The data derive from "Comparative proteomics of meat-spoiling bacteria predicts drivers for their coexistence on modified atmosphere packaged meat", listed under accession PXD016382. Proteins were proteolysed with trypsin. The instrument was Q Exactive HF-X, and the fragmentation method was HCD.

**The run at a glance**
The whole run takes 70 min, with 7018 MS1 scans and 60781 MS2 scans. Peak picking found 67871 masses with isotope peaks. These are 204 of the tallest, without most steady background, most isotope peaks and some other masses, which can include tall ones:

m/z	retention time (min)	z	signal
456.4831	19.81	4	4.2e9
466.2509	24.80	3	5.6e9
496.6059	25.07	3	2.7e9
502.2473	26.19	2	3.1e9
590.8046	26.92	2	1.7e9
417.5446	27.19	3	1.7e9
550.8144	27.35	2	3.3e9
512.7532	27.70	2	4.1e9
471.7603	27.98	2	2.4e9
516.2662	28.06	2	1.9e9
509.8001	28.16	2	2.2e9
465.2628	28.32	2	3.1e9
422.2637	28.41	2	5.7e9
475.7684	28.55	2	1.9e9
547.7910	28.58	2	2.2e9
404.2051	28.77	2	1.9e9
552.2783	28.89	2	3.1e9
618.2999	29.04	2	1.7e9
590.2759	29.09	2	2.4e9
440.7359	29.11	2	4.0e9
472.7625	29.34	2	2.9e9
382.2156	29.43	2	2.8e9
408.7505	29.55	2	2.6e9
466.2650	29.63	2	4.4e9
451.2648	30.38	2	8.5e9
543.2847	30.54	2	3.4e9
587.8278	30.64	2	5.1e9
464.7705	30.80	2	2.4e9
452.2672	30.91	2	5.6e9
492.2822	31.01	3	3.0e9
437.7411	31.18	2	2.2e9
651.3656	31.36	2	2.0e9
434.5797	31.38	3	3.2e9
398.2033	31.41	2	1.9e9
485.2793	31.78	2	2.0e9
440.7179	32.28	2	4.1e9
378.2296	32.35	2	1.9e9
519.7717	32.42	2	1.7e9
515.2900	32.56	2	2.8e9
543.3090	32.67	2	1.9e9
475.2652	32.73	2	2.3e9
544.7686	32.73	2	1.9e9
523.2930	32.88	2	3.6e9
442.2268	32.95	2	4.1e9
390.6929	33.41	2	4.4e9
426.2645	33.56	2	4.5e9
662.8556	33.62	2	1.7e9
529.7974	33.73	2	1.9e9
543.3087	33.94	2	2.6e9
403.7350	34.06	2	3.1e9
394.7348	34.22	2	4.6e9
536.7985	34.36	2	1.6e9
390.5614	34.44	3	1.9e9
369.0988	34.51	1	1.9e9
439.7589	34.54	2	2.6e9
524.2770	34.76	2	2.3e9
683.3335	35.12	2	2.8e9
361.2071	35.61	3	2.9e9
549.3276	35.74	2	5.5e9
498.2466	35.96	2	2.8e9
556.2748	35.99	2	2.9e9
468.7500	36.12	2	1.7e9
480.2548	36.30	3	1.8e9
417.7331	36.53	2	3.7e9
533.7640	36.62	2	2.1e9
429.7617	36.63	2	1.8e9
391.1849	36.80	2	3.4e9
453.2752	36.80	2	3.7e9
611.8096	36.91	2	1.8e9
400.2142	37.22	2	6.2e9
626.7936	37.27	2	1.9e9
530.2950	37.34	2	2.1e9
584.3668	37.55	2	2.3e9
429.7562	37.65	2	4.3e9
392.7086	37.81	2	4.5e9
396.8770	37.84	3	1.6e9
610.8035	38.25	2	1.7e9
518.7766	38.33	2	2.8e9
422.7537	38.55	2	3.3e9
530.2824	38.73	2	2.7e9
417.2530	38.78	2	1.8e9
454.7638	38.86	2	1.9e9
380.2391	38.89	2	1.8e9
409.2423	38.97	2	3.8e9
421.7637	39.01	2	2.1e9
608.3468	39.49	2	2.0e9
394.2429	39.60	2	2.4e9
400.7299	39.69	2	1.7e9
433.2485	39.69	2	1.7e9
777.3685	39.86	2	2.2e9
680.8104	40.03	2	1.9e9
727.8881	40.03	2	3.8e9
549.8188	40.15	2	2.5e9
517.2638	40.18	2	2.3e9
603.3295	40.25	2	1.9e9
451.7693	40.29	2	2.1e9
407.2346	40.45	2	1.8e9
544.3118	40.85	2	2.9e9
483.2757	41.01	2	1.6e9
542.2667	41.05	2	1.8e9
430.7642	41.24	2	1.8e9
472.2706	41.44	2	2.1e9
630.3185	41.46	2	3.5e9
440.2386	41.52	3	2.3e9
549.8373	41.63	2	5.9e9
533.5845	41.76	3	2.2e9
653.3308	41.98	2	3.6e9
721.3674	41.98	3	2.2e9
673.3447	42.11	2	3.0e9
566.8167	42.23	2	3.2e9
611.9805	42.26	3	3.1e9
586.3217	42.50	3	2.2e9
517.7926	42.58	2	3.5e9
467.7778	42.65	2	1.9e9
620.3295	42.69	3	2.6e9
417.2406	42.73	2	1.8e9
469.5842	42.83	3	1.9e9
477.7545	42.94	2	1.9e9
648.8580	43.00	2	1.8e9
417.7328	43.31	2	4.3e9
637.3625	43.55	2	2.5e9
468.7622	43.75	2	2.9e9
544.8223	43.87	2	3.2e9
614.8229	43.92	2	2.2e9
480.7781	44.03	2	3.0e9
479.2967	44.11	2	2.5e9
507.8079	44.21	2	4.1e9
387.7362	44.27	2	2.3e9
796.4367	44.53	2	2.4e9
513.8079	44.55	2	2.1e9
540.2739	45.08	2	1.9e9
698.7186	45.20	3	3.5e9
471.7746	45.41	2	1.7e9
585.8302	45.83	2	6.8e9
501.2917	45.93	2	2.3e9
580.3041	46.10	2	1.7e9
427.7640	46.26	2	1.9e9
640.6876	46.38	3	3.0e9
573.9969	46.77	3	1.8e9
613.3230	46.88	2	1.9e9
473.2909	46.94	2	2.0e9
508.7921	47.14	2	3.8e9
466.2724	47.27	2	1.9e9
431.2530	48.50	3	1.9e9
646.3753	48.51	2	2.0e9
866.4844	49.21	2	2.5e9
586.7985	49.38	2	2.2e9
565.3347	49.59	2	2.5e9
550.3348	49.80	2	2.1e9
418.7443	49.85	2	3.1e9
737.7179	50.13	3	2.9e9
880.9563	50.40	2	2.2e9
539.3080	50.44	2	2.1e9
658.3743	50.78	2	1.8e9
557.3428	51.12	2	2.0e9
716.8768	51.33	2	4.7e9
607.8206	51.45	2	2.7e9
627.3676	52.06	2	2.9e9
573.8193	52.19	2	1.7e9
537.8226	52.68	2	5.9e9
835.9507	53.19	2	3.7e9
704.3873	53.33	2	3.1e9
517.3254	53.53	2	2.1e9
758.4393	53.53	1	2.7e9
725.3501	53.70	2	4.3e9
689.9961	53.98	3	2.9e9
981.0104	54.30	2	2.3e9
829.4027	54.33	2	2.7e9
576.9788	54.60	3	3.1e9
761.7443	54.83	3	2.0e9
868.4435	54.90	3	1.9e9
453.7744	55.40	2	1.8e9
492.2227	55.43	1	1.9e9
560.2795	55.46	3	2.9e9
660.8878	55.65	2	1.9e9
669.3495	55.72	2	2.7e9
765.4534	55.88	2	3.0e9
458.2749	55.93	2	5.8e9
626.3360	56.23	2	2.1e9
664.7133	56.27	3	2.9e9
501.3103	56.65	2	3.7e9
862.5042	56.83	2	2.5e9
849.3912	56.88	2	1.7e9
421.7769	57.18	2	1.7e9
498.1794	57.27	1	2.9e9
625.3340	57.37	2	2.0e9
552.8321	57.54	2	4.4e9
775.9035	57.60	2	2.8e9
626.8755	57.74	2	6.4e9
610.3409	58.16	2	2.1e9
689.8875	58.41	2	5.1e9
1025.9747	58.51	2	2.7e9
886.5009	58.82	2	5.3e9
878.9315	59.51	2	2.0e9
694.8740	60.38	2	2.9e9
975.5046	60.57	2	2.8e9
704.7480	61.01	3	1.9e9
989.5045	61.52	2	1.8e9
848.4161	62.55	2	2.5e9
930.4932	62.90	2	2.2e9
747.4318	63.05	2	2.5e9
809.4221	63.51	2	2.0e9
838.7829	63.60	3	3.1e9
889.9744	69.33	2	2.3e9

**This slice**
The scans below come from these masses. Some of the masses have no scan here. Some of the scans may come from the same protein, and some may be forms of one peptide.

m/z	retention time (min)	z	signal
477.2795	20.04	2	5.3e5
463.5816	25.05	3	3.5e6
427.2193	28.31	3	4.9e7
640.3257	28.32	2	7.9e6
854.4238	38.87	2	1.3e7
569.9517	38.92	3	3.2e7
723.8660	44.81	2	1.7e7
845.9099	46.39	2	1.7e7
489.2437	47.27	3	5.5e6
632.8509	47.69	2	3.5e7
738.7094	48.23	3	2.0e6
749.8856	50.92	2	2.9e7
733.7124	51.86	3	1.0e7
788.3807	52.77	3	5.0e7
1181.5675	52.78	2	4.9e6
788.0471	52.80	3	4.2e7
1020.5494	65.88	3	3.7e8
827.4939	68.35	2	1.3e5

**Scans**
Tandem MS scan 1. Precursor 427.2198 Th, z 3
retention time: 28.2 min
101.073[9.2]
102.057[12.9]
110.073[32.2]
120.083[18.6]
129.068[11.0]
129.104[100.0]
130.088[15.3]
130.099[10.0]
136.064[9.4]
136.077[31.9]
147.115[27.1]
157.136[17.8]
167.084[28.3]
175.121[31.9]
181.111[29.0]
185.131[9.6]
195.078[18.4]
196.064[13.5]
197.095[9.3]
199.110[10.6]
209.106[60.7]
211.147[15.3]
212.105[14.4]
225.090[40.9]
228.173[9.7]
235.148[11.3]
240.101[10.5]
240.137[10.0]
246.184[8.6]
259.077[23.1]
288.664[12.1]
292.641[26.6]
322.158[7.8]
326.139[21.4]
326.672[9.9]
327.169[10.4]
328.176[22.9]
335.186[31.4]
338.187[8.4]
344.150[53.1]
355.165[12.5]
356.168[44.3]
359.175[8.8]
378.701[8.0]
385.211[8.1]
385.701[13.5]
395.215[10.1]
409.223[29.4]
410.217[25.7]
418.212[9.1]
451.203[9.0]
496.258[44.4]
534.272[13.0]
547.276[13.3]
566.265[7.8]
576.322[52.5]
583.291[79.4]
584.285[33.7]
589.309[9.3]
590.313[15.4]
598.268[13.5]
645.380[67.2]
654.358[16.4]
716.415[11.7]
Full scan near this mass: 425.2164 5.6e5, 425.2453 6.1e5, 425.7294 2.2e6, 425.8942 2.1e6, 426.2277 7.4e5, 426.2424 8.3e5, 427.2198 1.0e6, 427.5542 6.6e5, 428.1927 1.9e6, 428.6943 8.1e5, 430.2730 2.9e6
Annotation:
ion	m/z
y1 +R	175.12
y2 +Y	338.19
y3 +A	409.22
y4 +S	496.26
y5 +S	583.29
b5++	292.64
b5-H2O	566.27
a2	199.11
immonium E	102.06
immonium Y	136.08
Possible identities:
  PEKNDLSSAYR (confident)

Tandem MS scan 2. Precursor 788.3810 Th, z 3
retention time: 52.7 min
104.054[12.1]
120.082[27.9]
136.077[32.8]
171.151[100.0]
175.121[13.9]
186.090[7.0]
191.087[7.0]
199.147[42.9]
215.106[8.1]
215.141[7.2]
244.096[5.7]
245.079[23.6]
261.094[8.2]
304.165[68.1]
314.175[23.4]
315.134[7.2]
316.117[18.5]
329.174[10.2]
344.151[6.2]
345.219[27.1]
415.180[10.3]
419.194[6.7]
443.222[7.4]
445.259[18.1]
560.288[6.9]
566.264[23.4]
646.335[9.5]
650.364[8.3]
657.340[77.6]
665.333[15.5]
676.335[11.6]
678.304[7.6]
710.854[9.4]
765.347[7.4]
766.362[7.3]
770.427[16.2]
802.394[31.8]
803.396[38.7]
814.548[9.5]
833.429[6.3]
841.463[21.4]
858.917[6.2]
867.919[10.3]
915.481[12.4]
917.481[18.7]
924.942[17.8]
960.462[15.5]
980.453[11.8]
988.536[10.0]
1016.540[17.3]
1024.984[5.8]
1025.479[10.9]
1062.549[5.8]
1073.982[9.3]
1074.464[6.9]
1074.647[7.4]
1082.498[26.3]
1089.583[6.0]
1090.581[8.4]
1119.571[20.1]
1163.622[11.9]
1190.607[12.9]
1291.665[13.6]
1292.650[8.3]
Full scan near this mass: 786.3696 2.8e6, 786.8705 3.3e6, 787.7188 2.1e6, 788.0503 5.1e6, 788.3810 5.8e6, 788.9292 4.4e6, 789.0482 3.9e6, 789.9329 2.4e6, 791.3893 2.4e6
Annotation:
ion	m/z
y1 +R	175.12
y2 +E	304.17
y3 +D	419.19
y4 +F	566.26
y5 +V	665.33
y6 +H	802.39
y7 +I	915.48
y8 +F	1062.55
y9 +G	1119.57
y9++	560.29
y10 +A	1190.61
y11 +T	1291.67
y11++	646.34
y12++ +E	710.85
y14++ +GQ	803.40
y15++ +E	867.92
y16++ +N	924.94
y17++ +A	960.46
y18++ +E	1024.98
y19++ +D	1082.50
b2 +VV	199.15
b3 +D	314.18
b4 +E	443.22
y15-H2O++	858.92
y19-NH3++	1073.98
a2	171.15
AN internal	186.09
VD internal	215.11
NE internal	244.10
DE internal	245.08
EAN internal	315.13
DEA internal	316.12
VDE internal	344.15
immonium F	120.08
y18++ 13C	1025.48
Possible identities:
  VVDEANEGQETAGFIHVFDER with an M+1 precursor (confident)

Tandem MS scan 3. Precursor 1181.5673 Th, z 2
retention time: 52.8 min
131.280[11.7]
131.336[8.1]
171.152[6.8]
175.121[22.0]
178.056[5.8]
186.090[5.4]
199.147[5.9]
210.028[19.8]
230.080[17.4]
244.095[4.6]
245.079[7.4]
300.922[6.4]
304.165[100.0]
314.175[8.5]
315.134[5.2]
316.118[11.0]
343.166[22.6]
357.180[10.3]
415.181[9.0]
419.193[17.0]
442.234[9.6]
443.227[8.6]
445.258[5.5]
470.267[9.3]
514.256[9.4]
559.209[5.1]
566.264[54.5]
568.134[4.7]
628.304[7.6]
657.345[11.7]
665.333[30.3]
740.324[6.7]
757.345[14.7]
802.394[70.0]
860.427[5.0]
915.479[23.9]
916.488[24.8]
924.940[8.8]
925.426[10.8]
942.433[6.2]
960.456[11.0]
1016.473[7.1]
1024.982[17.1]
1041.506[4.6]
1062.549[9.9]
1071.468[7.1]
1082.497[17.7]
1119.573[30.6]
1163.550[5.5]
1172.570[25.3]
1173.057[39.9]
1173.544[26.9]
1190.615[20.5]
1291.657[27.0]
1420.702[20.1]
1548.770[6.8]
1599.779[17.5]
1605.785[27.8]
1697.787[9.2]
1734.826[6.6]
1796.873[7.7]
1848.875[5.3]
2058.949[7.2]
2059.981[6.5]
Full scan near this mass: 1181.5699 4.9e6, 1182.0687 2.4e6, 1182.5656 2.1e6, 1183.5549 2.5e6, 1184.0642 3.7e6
Annotation:
ion	m/z
y1 +R	175.12
y2 +E	304.17
y3 +D	419.19
y4 +F	566.26
y5 +V	665.33
y6 +H	802.39
y7 +I	915.48
y8 +F	1062.55
y9 +G	1119.57
y10 +A	1190.62
y11 +T	1291.66
y12 +E	1420.70
y13 +Q	1548.77
y14 +G	1605.79
y15 +E	1734.83
y16 +N	1848.88
y16++	924.94
y17++ +A	960.46
y18++ +E	1024.98
y19++ +D	1082.50
b2 +VV	199.15
b3 +D	314.18
b5 +EA	514.26
b6 +N	628.30
b7 +E	757.35
b9 +GQ	942.43
b10 +E	1071.47
b16	1697.79
b17 +V	1796.87
b19 +FD	2058.95
y18-NH3++	1016.47
b7-NH3	740.32
a2	171.15
precursor-H2O++	1172.57
precursor-NH3++	1173.06
AN internal	186.09
NE internal	244.10
DE internal	245.08
EAN internal	315.13
DEA internal	316.12
y7 13C	916.49
Possible identities:
  VVDEANEGQETAGFIHVFDER (confident)

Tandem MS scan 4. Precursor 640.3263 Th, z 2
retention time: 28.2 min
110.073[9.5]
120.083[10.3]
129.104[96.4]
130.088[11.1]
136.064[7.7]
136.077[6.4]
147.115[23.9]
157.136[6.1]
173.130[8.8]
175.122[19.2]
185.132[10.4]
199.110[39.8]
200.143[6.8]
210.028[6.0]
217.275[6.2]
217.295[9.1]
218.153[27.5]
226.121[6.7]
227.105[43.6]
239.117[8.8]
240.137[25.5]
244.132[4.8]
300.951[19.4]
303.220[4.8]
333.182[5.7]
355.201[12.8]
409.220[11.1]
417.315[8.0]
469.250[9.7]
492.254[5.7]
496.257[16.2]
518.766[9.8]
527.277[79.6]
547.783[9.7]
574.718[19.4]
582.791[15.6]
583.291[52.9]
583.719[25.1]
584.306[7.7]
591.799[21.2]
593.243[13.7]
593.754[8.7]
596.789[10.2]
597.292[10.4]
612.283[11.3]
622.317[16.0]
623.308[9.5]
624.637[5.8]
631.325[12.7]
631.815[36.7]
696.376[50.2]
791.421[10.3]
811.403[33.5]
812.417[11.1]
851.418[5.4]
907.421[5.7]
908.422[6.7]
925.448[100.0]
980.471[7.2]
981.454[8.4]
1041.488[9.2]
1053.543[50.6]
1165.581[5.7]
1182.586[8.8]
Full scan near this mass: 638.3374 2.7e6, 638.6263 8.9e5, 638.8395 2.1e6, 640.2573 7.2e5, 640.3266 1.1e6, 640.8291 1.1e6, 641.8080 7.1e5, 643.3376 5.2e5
Same neutral mass as scan 1, at another charge and at about the same time. Recurring here: that scan's y1, y3, y4 and y5.
Annotation:
ion	m/z
y1 +R	175.12
y3 +AY	409.22
y4 +S	496.26
y5 +S	583.29
y6 +L	696.38
y7 +D	811.40
y8 +N	925.45
y9 +K	1053.54
y9++	527.28
y10 +E	1182.59
y10++	591.80
b2 +PE	227.11
b3 +K	355.20
b4 +N	469.25
y8-NH3	908.42
y9-NH3++	518.77
y10-H2O++	582.79
a2	199.11
precursor-H2O++	631.33
precursor-NH3++	631.82
immonium Y	136.08
Possible identities:
  PEKNDLSSAYR (confident)

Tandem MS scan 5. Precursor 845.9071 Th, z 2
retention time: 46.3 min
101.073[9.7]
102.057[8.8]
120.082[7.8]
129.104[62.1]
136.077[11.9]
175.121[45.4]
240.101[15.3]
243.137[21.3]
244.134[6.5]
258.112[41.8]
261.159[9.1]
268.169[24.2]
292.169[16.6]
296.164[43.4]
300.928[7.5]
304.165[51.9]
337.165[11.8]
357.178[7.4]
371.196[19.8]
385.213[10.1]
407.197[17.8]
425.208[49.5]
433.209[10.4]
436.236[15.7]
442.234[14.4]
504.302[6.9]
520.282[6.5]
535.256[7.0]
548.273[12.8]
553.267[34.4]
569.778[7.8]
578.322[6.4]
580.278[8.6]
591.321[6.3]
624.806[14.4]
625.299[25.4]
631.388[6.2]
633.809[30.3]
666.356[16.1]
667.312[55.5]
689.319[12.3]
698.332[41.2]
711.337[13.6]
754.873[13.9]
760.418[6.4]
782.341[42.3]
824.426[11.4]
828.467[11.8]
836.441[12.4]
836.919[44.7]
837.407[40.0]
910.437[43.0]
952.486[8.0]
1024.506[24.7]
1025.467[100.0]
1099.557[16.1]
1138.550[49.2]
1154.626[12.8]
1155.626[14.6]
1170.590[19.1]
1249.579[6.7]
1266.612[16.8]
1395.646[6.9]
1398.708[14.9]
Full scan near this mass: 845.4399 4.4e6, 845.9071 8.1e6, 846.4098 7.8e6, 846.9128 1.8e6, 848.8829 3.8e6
Annotation:
ion	m/z
y1 +R	175.12
y2 +E	304.17
y3 +E	433.21
y4 +F	580.28
y5 +S	667.31
y6 +D	782.34
y7 +K	910.44
y8 +D	1025.47
y9 +I	1138.55
y9++	569.78
y10 +Q	1266.61
y10++	633.81
y11 +E	1395.65
y11++	698.33
y12++ +I	754.87
b3 +[-17.0265]-QAI	296.16
b4 +E	425.21
b5 +Q	553.27
b6 +I	666.36
b9 +DKD	1024.51
y10-NH3	1249.58
y10-H2O++	624.81
y10-NH3++	625.30
b4-H2O	407.20
b5-H2O	535.26
a3	268.17
EQ-H2O internal	240.10
IE internal	243.14
DK internal	244.13
EQ internal	258.11
IEQ internal	371.20
AIEQ internal	442.23
immonium Q	101.07
immonium E	102.06
immonium F	120.08
Possible identities:
  [-17.0265]-QAIEQIDKDSFEER (confident)
Probably co-isolated: YKDIAFQLYGTENK (2+), giving y2 261.16, b2 292.17, b4 520.28, y5 548.27, b5 591.32, y6 711.34, y7 824.43, y8 952.49, y9 1099.56, y10 1170.59, y12 1398.71

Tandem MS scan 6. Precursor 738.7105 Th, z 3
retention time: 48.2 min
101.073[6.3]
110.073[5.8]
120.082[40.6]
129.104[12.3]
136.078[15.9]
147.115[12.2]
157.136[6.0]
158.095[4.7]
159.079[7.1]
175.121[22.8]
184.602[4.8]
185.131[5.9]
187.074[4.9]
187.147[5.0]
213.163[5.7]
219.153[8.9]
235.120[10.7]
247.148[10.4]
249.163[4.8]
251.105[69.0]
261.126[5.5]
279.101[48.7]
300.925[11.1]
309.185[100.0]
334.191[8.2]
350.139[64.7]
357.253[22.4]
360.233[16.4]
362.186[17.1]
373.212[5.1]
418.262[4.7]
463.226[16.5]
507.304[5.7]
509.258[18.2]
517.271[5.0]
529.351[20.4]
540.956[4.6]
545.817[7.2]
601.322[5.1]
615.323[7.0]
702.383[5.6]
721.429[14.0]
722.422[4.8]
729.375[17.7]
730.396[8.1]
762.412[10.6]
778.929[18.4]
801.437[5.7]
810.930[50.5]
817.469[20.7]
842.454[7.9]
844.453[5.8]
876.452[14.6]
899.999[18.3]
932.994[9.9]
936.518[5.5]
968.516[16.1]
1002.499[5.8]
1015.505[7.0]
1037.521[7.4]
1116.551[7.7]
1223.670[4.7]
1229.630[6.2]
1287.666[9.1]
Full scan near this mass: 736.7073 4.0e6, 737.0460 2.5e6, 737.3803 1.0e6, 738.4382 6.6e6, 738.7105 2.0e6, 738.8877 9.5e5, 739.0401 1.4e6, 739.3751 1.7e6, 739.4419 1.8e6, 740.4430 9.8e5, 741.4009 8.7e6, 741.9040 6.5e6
Annotation:
ion	m/z
y1 +K	147.12
y3 +PL	357.25
y8	1037.52
y10 +HI	1287.67
y13++ +PHV	810.93
y14++ +M	876.45
y15++ +L	932.99
y16++ +A	968.52
b2 +DY	279.10
b3 +A	350.14
b4 +L	463.23
y1-H2O	129.10
y10-CH4SO	1223.67
y13-CH4SO++	778.93
y14-CH4SO++	844.45
y16-CH4SO++	936.52
a2	251.11
PHV internal	334.19
immonium Q	101.07
immonium H	110.07
immonium Y	136.08
Possible identities:
  DYALMPHVHINM[+15.9949]YQQPLK (probable)

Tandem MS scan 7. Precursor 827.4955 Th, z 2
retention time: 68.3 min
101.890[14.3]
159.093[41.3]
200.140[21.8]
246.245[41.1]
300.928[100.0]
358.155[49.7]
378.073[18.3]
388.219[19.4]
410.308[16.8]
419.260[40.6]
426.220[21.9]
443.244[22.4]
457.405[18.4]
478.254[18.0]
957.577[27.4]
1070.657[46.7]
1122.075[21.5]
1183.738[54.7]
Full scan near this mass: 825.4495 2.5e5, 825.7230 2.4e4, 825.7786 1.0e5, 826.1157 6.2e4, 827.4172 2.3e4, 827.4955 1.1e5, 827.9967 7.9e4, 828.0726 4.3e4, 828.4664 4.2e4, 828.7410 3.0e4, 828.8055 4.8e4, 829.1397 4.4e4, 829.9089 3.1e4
Annotation:
ion	m/z
y4	388.22
y9	957.58
y10 +I	1070.66
y11 +I	1183.74
b3 +WNG	358.16
immonium W	159.09
Possible identities:
  WNGLIIETLLISGPK (probable)

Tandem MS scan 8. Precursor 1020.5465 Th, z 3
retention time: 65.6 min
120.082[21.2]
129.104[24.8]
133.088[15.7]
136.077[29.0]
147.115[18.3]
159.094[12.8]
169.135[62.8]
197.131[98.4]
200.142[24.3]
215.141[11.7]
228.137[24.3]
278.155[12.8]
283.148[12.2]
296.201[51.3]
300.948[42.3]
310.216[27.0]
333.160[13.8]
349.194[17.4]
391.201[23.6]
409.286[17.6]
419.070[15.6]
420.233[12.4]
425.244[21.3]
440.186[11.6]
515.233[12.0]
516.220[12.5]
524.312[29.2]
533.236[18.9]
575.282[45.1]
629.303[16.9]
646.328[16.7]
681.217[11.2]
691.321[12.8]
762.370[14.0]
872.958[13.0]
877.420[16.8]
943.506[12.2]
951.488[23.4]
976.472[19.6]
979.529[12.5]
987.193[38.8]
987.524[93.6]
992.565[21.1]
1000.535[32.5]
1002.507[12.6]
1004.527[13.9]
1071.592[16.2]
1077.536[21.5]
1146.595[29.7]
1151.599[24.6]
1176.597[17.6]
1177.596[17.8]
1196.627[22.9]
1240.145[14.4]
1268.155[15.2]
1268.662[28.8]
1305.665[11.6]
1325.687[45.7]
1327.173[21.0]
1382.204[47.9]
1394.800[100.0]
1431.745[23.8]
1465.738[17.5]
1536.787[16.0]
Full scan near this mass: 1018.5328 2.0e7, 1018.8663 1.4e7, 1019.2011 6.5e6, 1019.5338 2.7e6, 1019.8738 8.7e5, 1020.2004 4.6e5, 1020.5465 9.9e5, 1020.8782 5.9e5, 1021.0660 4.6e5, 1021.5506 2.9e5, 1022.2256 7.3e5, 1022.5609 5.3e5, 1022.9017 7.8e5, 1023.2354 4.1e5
Annotation: none made
Possible identities: unknown

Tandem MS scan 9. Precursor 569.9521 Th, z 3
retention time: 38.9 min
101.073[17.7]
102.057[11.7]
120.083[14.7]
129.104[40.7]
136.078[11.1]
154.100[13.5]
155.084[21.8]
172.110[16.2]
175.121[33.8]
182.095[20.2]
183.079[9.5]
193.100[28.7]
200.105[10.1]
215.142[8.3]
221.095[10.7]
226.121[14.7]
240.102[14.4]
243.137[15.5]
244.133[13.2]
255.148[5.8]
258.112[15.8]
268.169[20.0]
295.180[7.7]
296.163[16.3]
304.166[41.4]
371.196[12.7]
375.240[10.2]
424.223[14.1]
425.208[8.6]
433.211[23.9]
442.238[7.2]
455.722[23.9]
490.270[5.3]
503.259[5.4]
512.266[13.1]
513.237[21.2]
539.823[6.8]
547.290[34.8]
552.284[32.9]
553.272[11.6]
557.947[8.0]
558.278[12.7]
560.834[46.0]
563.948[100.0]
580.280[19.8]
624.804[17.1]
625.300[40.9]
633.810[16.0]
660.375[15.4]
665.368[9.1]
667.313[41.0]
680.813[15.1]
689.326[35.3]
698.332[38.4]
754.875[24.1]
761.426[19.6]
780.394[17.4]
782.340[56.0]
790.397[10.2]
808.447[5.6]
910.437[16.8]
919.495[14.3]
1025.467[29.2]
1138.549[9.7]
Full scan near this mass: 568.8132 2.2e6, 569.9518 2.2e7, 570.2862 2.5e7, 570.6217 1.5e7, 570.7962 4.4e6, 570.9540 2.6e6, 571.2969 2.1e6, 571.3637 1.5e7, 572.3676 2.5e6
Compared with scan 5, this peptide measures about 17.03 Da heavier. Recurring here: that scan's y5, y6, y7, y8, y9, y10++, y11++ and y12++. Shifted by that mass: that scan's b4 to 442.24.
Annotation:
ion	m/z
y1 +R	175.12
y2 +E	304.17
y3 +E	433.21
y4 +F	580.28
y5 +S	667.31
y6 +D	782.34
y7 +K	910.44
y7++	455.72
y8 +D	1025.47
y8++	513.24
y9 +I	1138.55
y10++ +Q	633.81
y11++ +E	698.33
y12++ +I	754.88
y13++ +A	790.40
b2 +QA	200.11
b4 +IE	442.24
y10-H2O++	624.80
y10-NH3++	625.30
y11-H2O++	689.33
b2-H2O	182.10
b2-NH3	183.08
b3-H2O	295.18
b3-NH3	296.16
b4-H2O	424.22
b4-NH3	425.21
b5-H2O	552.28
b5-NH3	553.27
b6-H2O	665.37
b7-H2O	780.39
b9-H2O++	512.27
a1	101.07
a2	172.11
precursor-H2O+++	563.95
IE-CO internal	215.14
EQ-H2O internal	240.10
IE internal	243.14
DK internal	244.13
EQ internal	258.11
IEQ internal	371.20
immonium E	102.06
immonium F	120.08
Possible identities:
  QAIEQIDKDSFEER (confident)

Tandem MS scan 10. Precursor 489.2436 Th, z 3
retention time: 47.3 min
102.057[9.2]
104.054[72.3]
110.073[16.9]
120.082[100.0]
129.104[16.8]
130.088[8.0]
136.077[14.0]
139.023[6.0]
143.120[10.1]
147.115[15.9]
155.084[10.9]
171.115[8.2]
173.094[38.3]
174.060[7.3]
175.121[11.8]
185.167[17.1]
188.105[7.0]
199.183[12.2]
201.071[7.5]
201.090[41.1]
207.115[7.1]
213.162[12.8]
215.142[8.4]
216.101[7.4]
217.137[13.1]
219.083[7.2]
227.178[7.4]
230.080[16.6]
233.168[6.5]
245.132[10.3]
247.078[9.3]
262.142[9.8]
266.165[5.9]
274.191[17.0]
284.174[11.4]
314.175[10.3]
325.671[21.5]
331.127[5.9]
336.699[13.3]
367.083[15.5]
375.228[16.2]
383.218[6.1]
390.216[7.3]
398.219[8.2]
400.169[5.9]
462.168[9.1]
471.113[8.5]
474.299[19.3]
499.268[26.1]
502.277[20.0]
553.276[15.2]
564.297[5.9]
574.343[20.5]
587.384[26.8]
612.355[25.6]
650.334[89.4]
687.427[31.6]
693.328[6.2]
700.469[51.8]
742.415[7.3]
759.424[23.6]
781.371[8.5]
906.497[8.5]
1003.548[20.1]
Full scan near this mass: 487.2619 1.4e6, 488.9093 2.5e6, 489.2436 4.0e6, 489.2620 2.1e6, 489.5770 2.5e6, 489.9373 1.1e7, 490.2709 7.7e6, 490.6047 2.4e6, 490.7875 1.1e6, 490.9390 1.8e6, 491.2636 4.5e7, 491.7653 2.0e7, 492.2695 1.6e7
Annotation:
ion	m/z
y1 +K	147.12
y2 +H	284.17
y3 +N	398.22
y4 +T	499.27
y5 +L	612.36
y6 +F	759.42
y7 +F	906.50
y8 +P	1003.55
y8++	502.28
b2 +MD	247.08
b4 +NT	462.17
y1-H2O	129.10
y1-NH3	130.09
y2-H2O	266.17
a2	219.08
DNT internal	331.13
immonium M	104.05
immonium H	110.07
immonium F	120.08
Possible identities:
  MDNTPFFLTNHK with an M+1 precursor (confident)

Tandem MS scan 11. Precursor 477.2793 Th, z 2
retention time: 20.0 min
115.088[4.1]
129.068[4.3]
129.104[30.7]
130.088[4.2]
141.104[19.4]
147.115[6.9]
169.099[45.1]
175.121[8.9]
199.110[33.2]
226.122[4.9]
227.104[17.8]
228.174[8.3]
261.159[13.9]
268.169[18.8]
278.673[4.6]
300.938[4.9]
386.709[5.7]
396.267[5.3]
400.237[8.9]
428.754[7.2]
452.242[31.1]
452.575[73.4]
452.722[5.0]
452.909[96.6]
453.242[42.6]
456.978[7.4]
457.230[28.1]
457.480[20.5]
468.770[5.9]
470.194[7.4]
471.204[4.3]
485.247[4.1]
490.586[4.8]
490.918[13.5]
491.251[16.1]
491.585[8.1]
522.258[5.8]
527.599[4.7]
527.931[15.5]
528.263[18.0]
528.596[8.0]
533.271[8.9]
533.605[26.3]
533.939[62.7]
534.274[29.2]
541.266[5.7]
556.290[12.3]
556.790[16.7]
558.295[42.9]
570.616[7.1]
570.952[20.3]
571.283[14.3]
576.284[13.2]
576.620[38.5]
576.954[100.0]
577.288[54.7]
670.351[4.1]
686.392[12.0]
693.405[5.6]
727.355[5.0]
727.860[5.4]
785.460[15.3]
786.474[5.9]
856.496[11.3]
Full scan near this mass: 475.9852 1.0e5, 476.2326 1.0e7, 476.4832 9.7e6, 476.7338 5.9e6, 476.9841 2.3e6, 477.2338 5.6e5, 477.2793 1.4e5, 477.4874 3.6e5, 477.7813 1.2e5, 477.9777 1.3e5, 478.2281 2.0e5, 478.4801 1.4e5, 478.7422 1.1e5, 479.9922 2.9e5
Annotation: none made
Possible identities: none found

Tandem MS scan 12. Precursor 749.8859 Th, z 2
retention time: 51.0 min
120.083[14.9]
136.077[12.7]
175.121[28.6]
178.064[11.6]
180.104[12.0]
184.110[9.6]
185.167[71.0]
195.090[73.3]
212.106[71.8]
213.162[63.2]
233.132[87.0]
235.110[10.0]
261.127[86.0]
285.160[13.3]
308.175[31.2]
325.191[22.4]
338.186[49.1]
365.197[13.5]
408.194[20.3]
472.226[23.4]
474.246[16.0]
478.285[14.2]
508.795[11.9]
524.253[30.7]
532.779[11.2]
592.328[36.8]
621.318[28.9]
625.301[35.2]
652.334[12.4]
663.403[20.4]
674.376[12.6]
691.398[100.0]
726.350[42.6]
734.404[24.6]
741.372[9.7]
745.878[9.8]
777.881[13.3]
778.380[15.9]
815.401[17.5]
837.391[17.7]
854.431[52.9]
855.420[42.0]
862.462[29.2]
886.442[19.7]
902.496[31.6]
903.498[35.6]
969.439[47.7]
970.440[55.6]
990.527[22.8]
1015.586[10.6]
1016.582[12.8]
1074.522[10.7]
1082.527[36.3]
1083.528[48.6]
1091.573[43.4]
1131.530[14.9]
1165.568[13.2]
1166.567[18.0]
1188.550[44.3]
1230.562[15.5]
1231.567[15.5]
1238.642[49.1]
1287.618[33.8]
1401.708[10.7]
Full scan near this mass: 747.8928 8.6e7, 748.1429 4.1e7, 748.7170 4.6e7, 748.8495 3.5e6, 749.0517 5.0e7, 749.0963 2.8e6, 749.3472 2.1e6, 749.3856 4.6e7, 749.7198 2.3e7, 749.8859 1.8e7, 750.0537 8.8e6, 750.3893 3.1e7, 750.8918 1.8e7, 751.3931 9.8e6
Annotation:
ion	m/z
y1 +R	175.12
y4 +NGQ	474.25
y5 +F	621.32
y6 +L	734.40
y7 +Q	862.46
y8 +Q	990.53
y9 +T	1091.57
y10 +F	1238.64
y11 +Y	1401.71
b2 +PY	261.13
b3 +F	408.19
a2	233.13
precursor-NH3++	741.37
immonium F	120.08
immonium Y	136.08
Possible identities:
  PYFTQQLFNGQR (confident)
Probably co-isolated: GHIGLNVPNIM[+15.9949]LDQTTGEYR (3+), giving b2 195.09, b3 308.18, y2 338.19, b4 365.20, b5 478.29, y4 524.25, b6 592.33, y5 625.30, b7 691.40, y6 726.35, b9 902.50, y8 969.44, b10 1015.59, y9 1082.53

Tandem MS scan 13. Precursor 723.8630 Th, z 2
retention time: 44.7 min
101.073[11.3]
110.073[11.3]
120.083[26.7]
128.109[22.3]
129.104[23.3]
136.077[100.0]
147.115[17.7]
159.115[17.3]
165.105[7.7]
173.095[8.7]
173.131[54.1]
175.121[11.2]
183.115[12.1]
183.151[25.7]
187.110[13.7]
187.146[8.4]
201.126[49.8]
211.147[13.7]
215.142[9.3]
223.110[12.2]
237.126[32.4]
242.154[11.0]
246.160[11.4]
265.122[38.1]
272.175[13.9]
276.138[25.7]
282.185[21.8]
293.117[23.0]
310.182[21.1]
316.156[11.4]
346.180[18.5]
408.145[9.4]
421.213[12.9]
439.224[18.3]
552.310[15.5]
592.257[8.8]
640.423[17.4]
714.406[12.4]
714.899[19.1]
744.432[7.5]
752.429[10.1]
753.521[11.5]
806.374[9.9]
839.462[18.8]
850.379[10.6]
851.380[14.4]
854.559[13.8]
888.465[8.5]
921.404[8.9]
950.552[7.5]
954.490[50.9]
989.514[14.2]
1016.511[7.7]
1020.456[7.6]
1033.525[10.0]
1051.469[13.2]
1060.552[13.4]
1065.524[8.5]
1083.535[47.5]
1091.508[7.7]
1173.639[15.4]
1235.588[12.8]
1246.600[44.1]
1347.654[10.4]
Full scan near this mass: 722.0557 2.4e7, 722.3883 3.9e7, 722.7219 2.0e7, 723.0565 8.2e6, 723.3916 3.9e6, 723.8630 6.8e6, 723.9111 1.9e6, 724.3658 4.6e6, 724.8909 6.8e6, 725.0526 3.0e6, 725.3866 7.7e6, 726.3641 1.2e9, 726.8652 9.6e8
Annotation:
ion	m/z
y1 +K	147.12
y2 +Y	310.18
y3 +E	439.22
y4 +I	552.31
y6 +SL	752.43
y7 +S	839.46
y8 +D	954.49
y9 +E	1083.54
y10 +Y	1246.60
y11 +T	1347.65
b2 +VT	201.13
y1-H2O	129.10
y3-H2O	421.21
y9-H2O	1065.52
b2-H2O	183.12
b3-H2O	346.18
a2	173.13
TY-CO internal	237.13
TY internal	265.12
YE internal	293.12
YED internal	408.15
immonium Y	136.08
Possible identities:
  VTYEDSSLIEYK (confident)

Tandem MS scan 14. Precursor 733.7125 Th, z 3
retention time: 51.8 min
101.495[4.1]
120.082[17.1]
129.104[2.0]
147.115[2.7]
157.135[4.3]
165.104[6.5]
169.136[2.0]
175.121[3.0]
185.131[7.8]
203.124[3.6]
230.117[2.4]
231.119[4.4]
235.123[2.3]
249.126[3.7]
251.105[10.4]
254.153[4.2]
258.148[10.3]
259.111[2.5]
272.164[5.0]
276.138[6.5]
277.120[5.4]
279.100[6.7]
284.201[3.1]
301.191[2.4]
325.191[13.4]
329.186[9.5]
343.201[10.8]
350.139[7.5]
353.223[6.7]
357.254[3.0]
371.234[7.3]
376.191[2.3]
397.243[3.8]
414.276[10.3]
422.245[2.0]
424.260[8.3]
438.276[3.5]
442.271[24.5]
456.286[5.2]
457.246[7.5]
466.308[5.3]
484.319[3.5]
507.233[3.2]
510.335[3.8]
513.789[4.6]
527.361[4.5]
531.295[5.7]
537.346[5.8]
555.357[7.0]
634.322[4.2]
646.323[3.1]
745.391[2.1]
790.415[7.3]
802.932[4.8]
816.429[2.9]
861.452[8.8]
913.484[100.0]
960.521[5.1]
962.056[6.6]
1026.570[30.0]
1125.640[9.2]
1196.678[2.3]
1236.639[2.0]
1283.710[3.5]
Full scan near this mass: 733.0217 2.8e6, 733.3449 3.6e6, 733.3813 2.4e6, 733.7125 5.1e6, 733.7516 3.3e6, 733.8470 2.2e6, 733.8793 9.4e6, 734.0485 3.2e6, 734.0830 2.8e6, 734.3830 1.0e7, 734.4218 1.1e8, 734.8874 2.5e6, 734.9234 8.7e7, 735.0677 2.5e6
Annotation:
ion	m/z
y1 +K	147.12
y3 +PL	357.25
y13++	802.93
y16++ +ALM	960.52
b2 +DY	279.10
b3 +A	350.14
b11++	646.32
y1-H2O	129.10
a2	251.11
Possible identities:
  DYALMPHVHINMYQQPLK with an M+1 precursor (likely)

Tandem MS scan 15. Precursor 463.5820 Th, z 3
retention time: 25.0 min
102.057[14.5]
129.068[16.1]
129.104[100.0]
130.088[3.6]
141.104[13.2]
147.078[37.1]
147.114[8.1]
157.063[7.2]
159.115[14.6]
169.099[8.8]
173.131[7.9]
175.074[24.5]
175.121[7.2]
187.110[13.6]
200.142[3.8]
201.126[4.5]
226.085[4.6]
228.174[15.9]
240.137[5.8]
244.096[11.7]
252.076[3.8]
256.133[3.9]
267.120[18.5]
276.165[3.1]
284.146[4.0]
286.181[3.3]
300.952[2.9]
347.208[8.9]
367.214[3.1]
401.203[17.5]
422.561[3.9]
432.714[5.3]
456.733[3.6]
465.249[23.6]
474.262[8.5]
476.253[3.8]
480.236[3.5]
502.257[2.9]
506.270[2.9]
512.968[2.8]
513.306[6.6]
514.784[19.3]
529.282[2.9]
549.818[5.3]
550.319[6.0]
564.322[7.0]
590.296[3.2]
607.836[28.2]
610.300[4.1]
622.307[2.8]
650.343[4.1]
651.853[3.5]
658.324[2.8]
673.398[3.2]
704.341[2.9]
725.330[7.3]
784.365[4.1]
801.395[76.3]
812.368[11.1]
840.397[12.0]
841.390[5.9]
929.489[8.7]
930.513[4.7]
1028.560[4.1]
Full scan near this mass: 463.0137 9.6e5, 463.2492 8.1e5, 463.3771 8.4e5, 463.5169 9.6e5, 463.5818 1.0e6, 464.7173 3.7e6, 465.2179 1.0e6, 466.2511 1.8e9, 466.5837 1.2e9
Annotation: none made
Possible identities: no peptide assigned

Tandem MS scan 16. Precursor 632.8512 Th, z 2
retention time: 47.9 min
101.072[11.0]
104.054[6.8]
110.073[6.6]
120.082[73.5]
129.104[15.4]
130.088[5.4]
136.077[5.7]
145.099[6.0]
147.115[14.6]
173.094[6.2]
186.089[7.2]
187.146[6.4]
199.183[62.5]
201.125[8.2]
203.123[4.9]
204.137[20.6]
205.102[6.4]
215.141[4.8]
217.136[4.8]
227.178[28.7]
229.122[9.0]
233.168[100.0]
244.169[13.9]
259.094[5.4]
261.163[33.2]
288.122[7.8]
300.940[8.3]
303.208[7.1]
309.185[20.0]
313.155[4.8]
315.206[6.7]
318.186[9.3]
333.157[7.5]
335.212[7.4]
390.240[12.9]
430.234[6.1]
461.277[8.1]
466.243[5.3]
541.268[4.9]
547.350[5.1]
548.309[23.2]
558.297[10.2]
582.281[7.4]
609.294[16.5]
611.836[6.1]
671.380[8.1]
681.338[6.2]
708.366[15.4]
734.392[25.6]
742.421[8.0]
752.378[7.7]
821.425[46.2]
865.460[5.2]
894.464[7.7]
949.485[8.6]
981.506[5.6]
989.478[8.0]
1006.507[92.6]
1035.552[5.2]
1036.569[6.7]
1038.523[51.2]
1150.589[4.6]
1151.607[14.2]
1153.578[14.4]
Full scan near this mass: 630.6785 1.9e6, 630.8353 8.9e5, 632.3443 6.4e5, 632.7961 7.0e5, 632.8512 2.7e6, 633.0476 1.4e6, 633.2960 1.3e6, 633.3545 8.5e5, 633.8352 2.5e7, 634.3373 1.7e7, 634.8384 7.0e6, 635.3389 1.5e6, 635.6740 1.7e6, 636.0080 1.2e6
Annotation:
ion	m/z
y1 +K	147.12
y5	609.29
y6 +V	708.37
y8 +SV	894.46
y9 +S	981.51
y10 +G	1038.52
y11 +L	1151.61
b2 +IL	227.18
y1-H2O	129.10
y1-NH3	130.09
a2	199.18
immonium F	120.08
Possible identities:
  ILGSSVVGFEEK (confident)
Probably co-isolated: LFGQSWSASVGK (2+), giving y2 204.14, b2 261.16, y3 303.21, b3 318.19, y4 390.24, y5 461.28, y6 548.31, y7 734.39, y8 821.43, y9 949.49, y10 1006.51, y11 1153.58

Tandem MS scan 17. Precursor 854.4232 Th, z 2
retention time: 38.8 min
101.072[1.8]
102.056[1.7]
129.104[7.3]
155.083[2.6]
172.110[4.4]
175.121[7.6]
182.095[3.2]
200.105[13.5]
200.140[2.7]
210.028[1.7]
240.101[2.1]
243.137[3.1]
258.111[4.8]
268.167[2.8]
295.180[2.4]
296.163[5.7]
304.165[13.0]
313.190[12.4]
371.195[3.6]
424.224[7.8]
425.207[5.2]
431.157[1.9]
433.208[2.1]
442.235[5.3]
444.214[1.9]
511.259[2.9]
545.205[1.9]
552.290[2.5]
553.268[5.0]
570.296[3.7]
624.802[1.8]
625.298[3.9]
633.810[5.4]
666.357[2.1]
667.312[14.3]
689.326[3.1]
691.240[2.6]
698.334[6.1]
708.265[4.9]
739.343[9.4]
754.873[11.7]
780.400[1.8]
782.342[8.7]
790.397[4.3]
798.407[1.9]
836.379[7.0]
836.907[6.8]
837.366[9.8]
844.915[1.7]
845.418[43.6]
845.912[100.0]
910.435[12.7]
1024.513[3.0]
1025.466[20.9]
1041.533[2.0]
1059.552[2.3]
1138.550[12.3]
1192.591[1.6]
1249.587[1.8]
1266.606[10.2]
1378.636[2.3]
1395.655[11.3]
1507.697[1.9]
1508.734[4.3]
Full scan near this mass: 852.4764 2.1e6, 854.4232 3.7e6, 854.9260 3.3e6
The same neutral mass as scan 9, at another charge and at about the same time. Recurring here: that scan's y6, y7, y8, y9, y10++, y11++, y12++ and y13++.
Annotation:
ion	m/z
y1 +R	175.12
y2 +E	304.17
y3 +E	433.21
y5 +SF	667.31
y6 +D	782.34
y7 +K	910.44
y8 +D	1025.47
y9 +I	1138.55
y10 +Q	1266.61
y10++	633.81
y11 +E	1395.66
y11++	698.33
y12 +I	1508.73
y12++	754.87
y13++ +A	790.40
b2 +QA	200.11
b3 +I	313.19
b4 +E	442.24
b5 +Q	570.30
b7 +ID	798.41
b9 +KD	1041.53
y10-NH3	1249.59
y10-H2O++	624.80
y10-NH3++	625.30
y11-NH3	1378.64
y11-H2O++	689.33
b2-H2O	182.10
b3-H2O	295.18
b3-NH3	296.16
b4-H2O	424.22
b4-NH3	425.21
b5-H2O	552.29
b5-NH3	553.27
b6-NH3	666.36
b7-H2O	780.40
b9-NH3	1024.51
a1	101.07
a2	172.11
precursor-H2O++	845.42
precursor-NH3++	845.91
EQ-H2O internal	240.10
IE internal	243.14
EQ internal	258.11
IEQ internal	371.20
immonium E	102.06
Possible identities:
  QAIEQIDKDSFEER (confident)

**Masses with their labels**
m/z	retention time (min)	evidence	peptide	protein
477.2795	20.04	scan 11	no label	-
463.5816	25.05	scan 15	no label	-
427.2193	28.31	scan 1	PEKNDLSSAYR	Metal homeostasis protein (A0AB35FX93)
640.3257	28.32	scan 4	PEKNDLSSAYR	Metal homeostasis protein (A0AB35FX93)
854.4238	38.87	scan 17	QAIEQIDKDSFEER	DUF3013 family protein (A0AB35G1G6)
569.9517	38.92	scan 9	QAIEQIDKDSFEER	DUF3013 family protein (A0AB35G1G6)
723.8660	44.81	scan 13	VTYEDSSLIEYK	Winged helix-turn-helix transcriptional regulator (A0AB35FXU6)
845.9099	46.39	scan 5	[-17.0265]-QAIEQIDKDSFEER	DUF3013 family protein (A0AB35G1G6)
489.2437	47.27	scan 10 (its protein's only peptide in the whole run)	MDNTPFFLTNHK with an M+1 precursor	Substrate-binding protein (A0ABS7V3C4) (rests on one peptide)
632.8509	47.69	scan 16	ILGSSVVGFEEK	DUF3013 family protein (A0AB35G1G6)
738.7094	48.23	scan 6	DYALMPHVHINM[+15.9949]YQQPLK	DUF3013 family protein (A0AB35G1G6)
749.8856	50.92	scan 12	PYFTQQLFNGQR	DUF3013 family protein (A0AB35G1G6)
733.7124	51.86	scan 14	DYALMPHVHINMYQQPLK with an M+1 precursor (uncertain)	DUF3013 family protein (A0AB35G1G6), if the peptide is right
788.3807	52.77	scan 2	VVDEANEGQETAGFIHVFDER with an M+1 precursor	DUF3013 family protein (A0AB35G1G6)
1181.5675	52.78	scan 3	VVDEANEGQETAGFIHVFDER	DUF3013 family protein (A0AB35G1G6)
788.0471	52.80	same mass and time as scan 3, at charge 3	VVDEANEGQETAGFIHVFDER	DUF3013 family protein (A0AB35G1G6)
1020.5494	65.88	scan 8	no label	-
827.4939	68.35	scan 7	WNGLIIETLLISGPK	Winged helix-turn-helix transcriptional regulator (A0AB35FXU6)

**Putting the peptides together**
- Scans 2, 3, 5, 6, 9, 12, 16 and 17: 5 peptides of DUF3013 family protein (KII88_08355, A0AB35G1G6). These scans cover residues 2-13, 19-39, 100-131 and 139-150 of its 180 residues. Scan 14 may belong here too.
- Scans 7 and 13: 2 peptides of Winged helix-turn-helix transcriptional regulator (KII88_01860, A0AB35FXU6). These scans cover residues 27-41 and 74-85 of its 122 residues.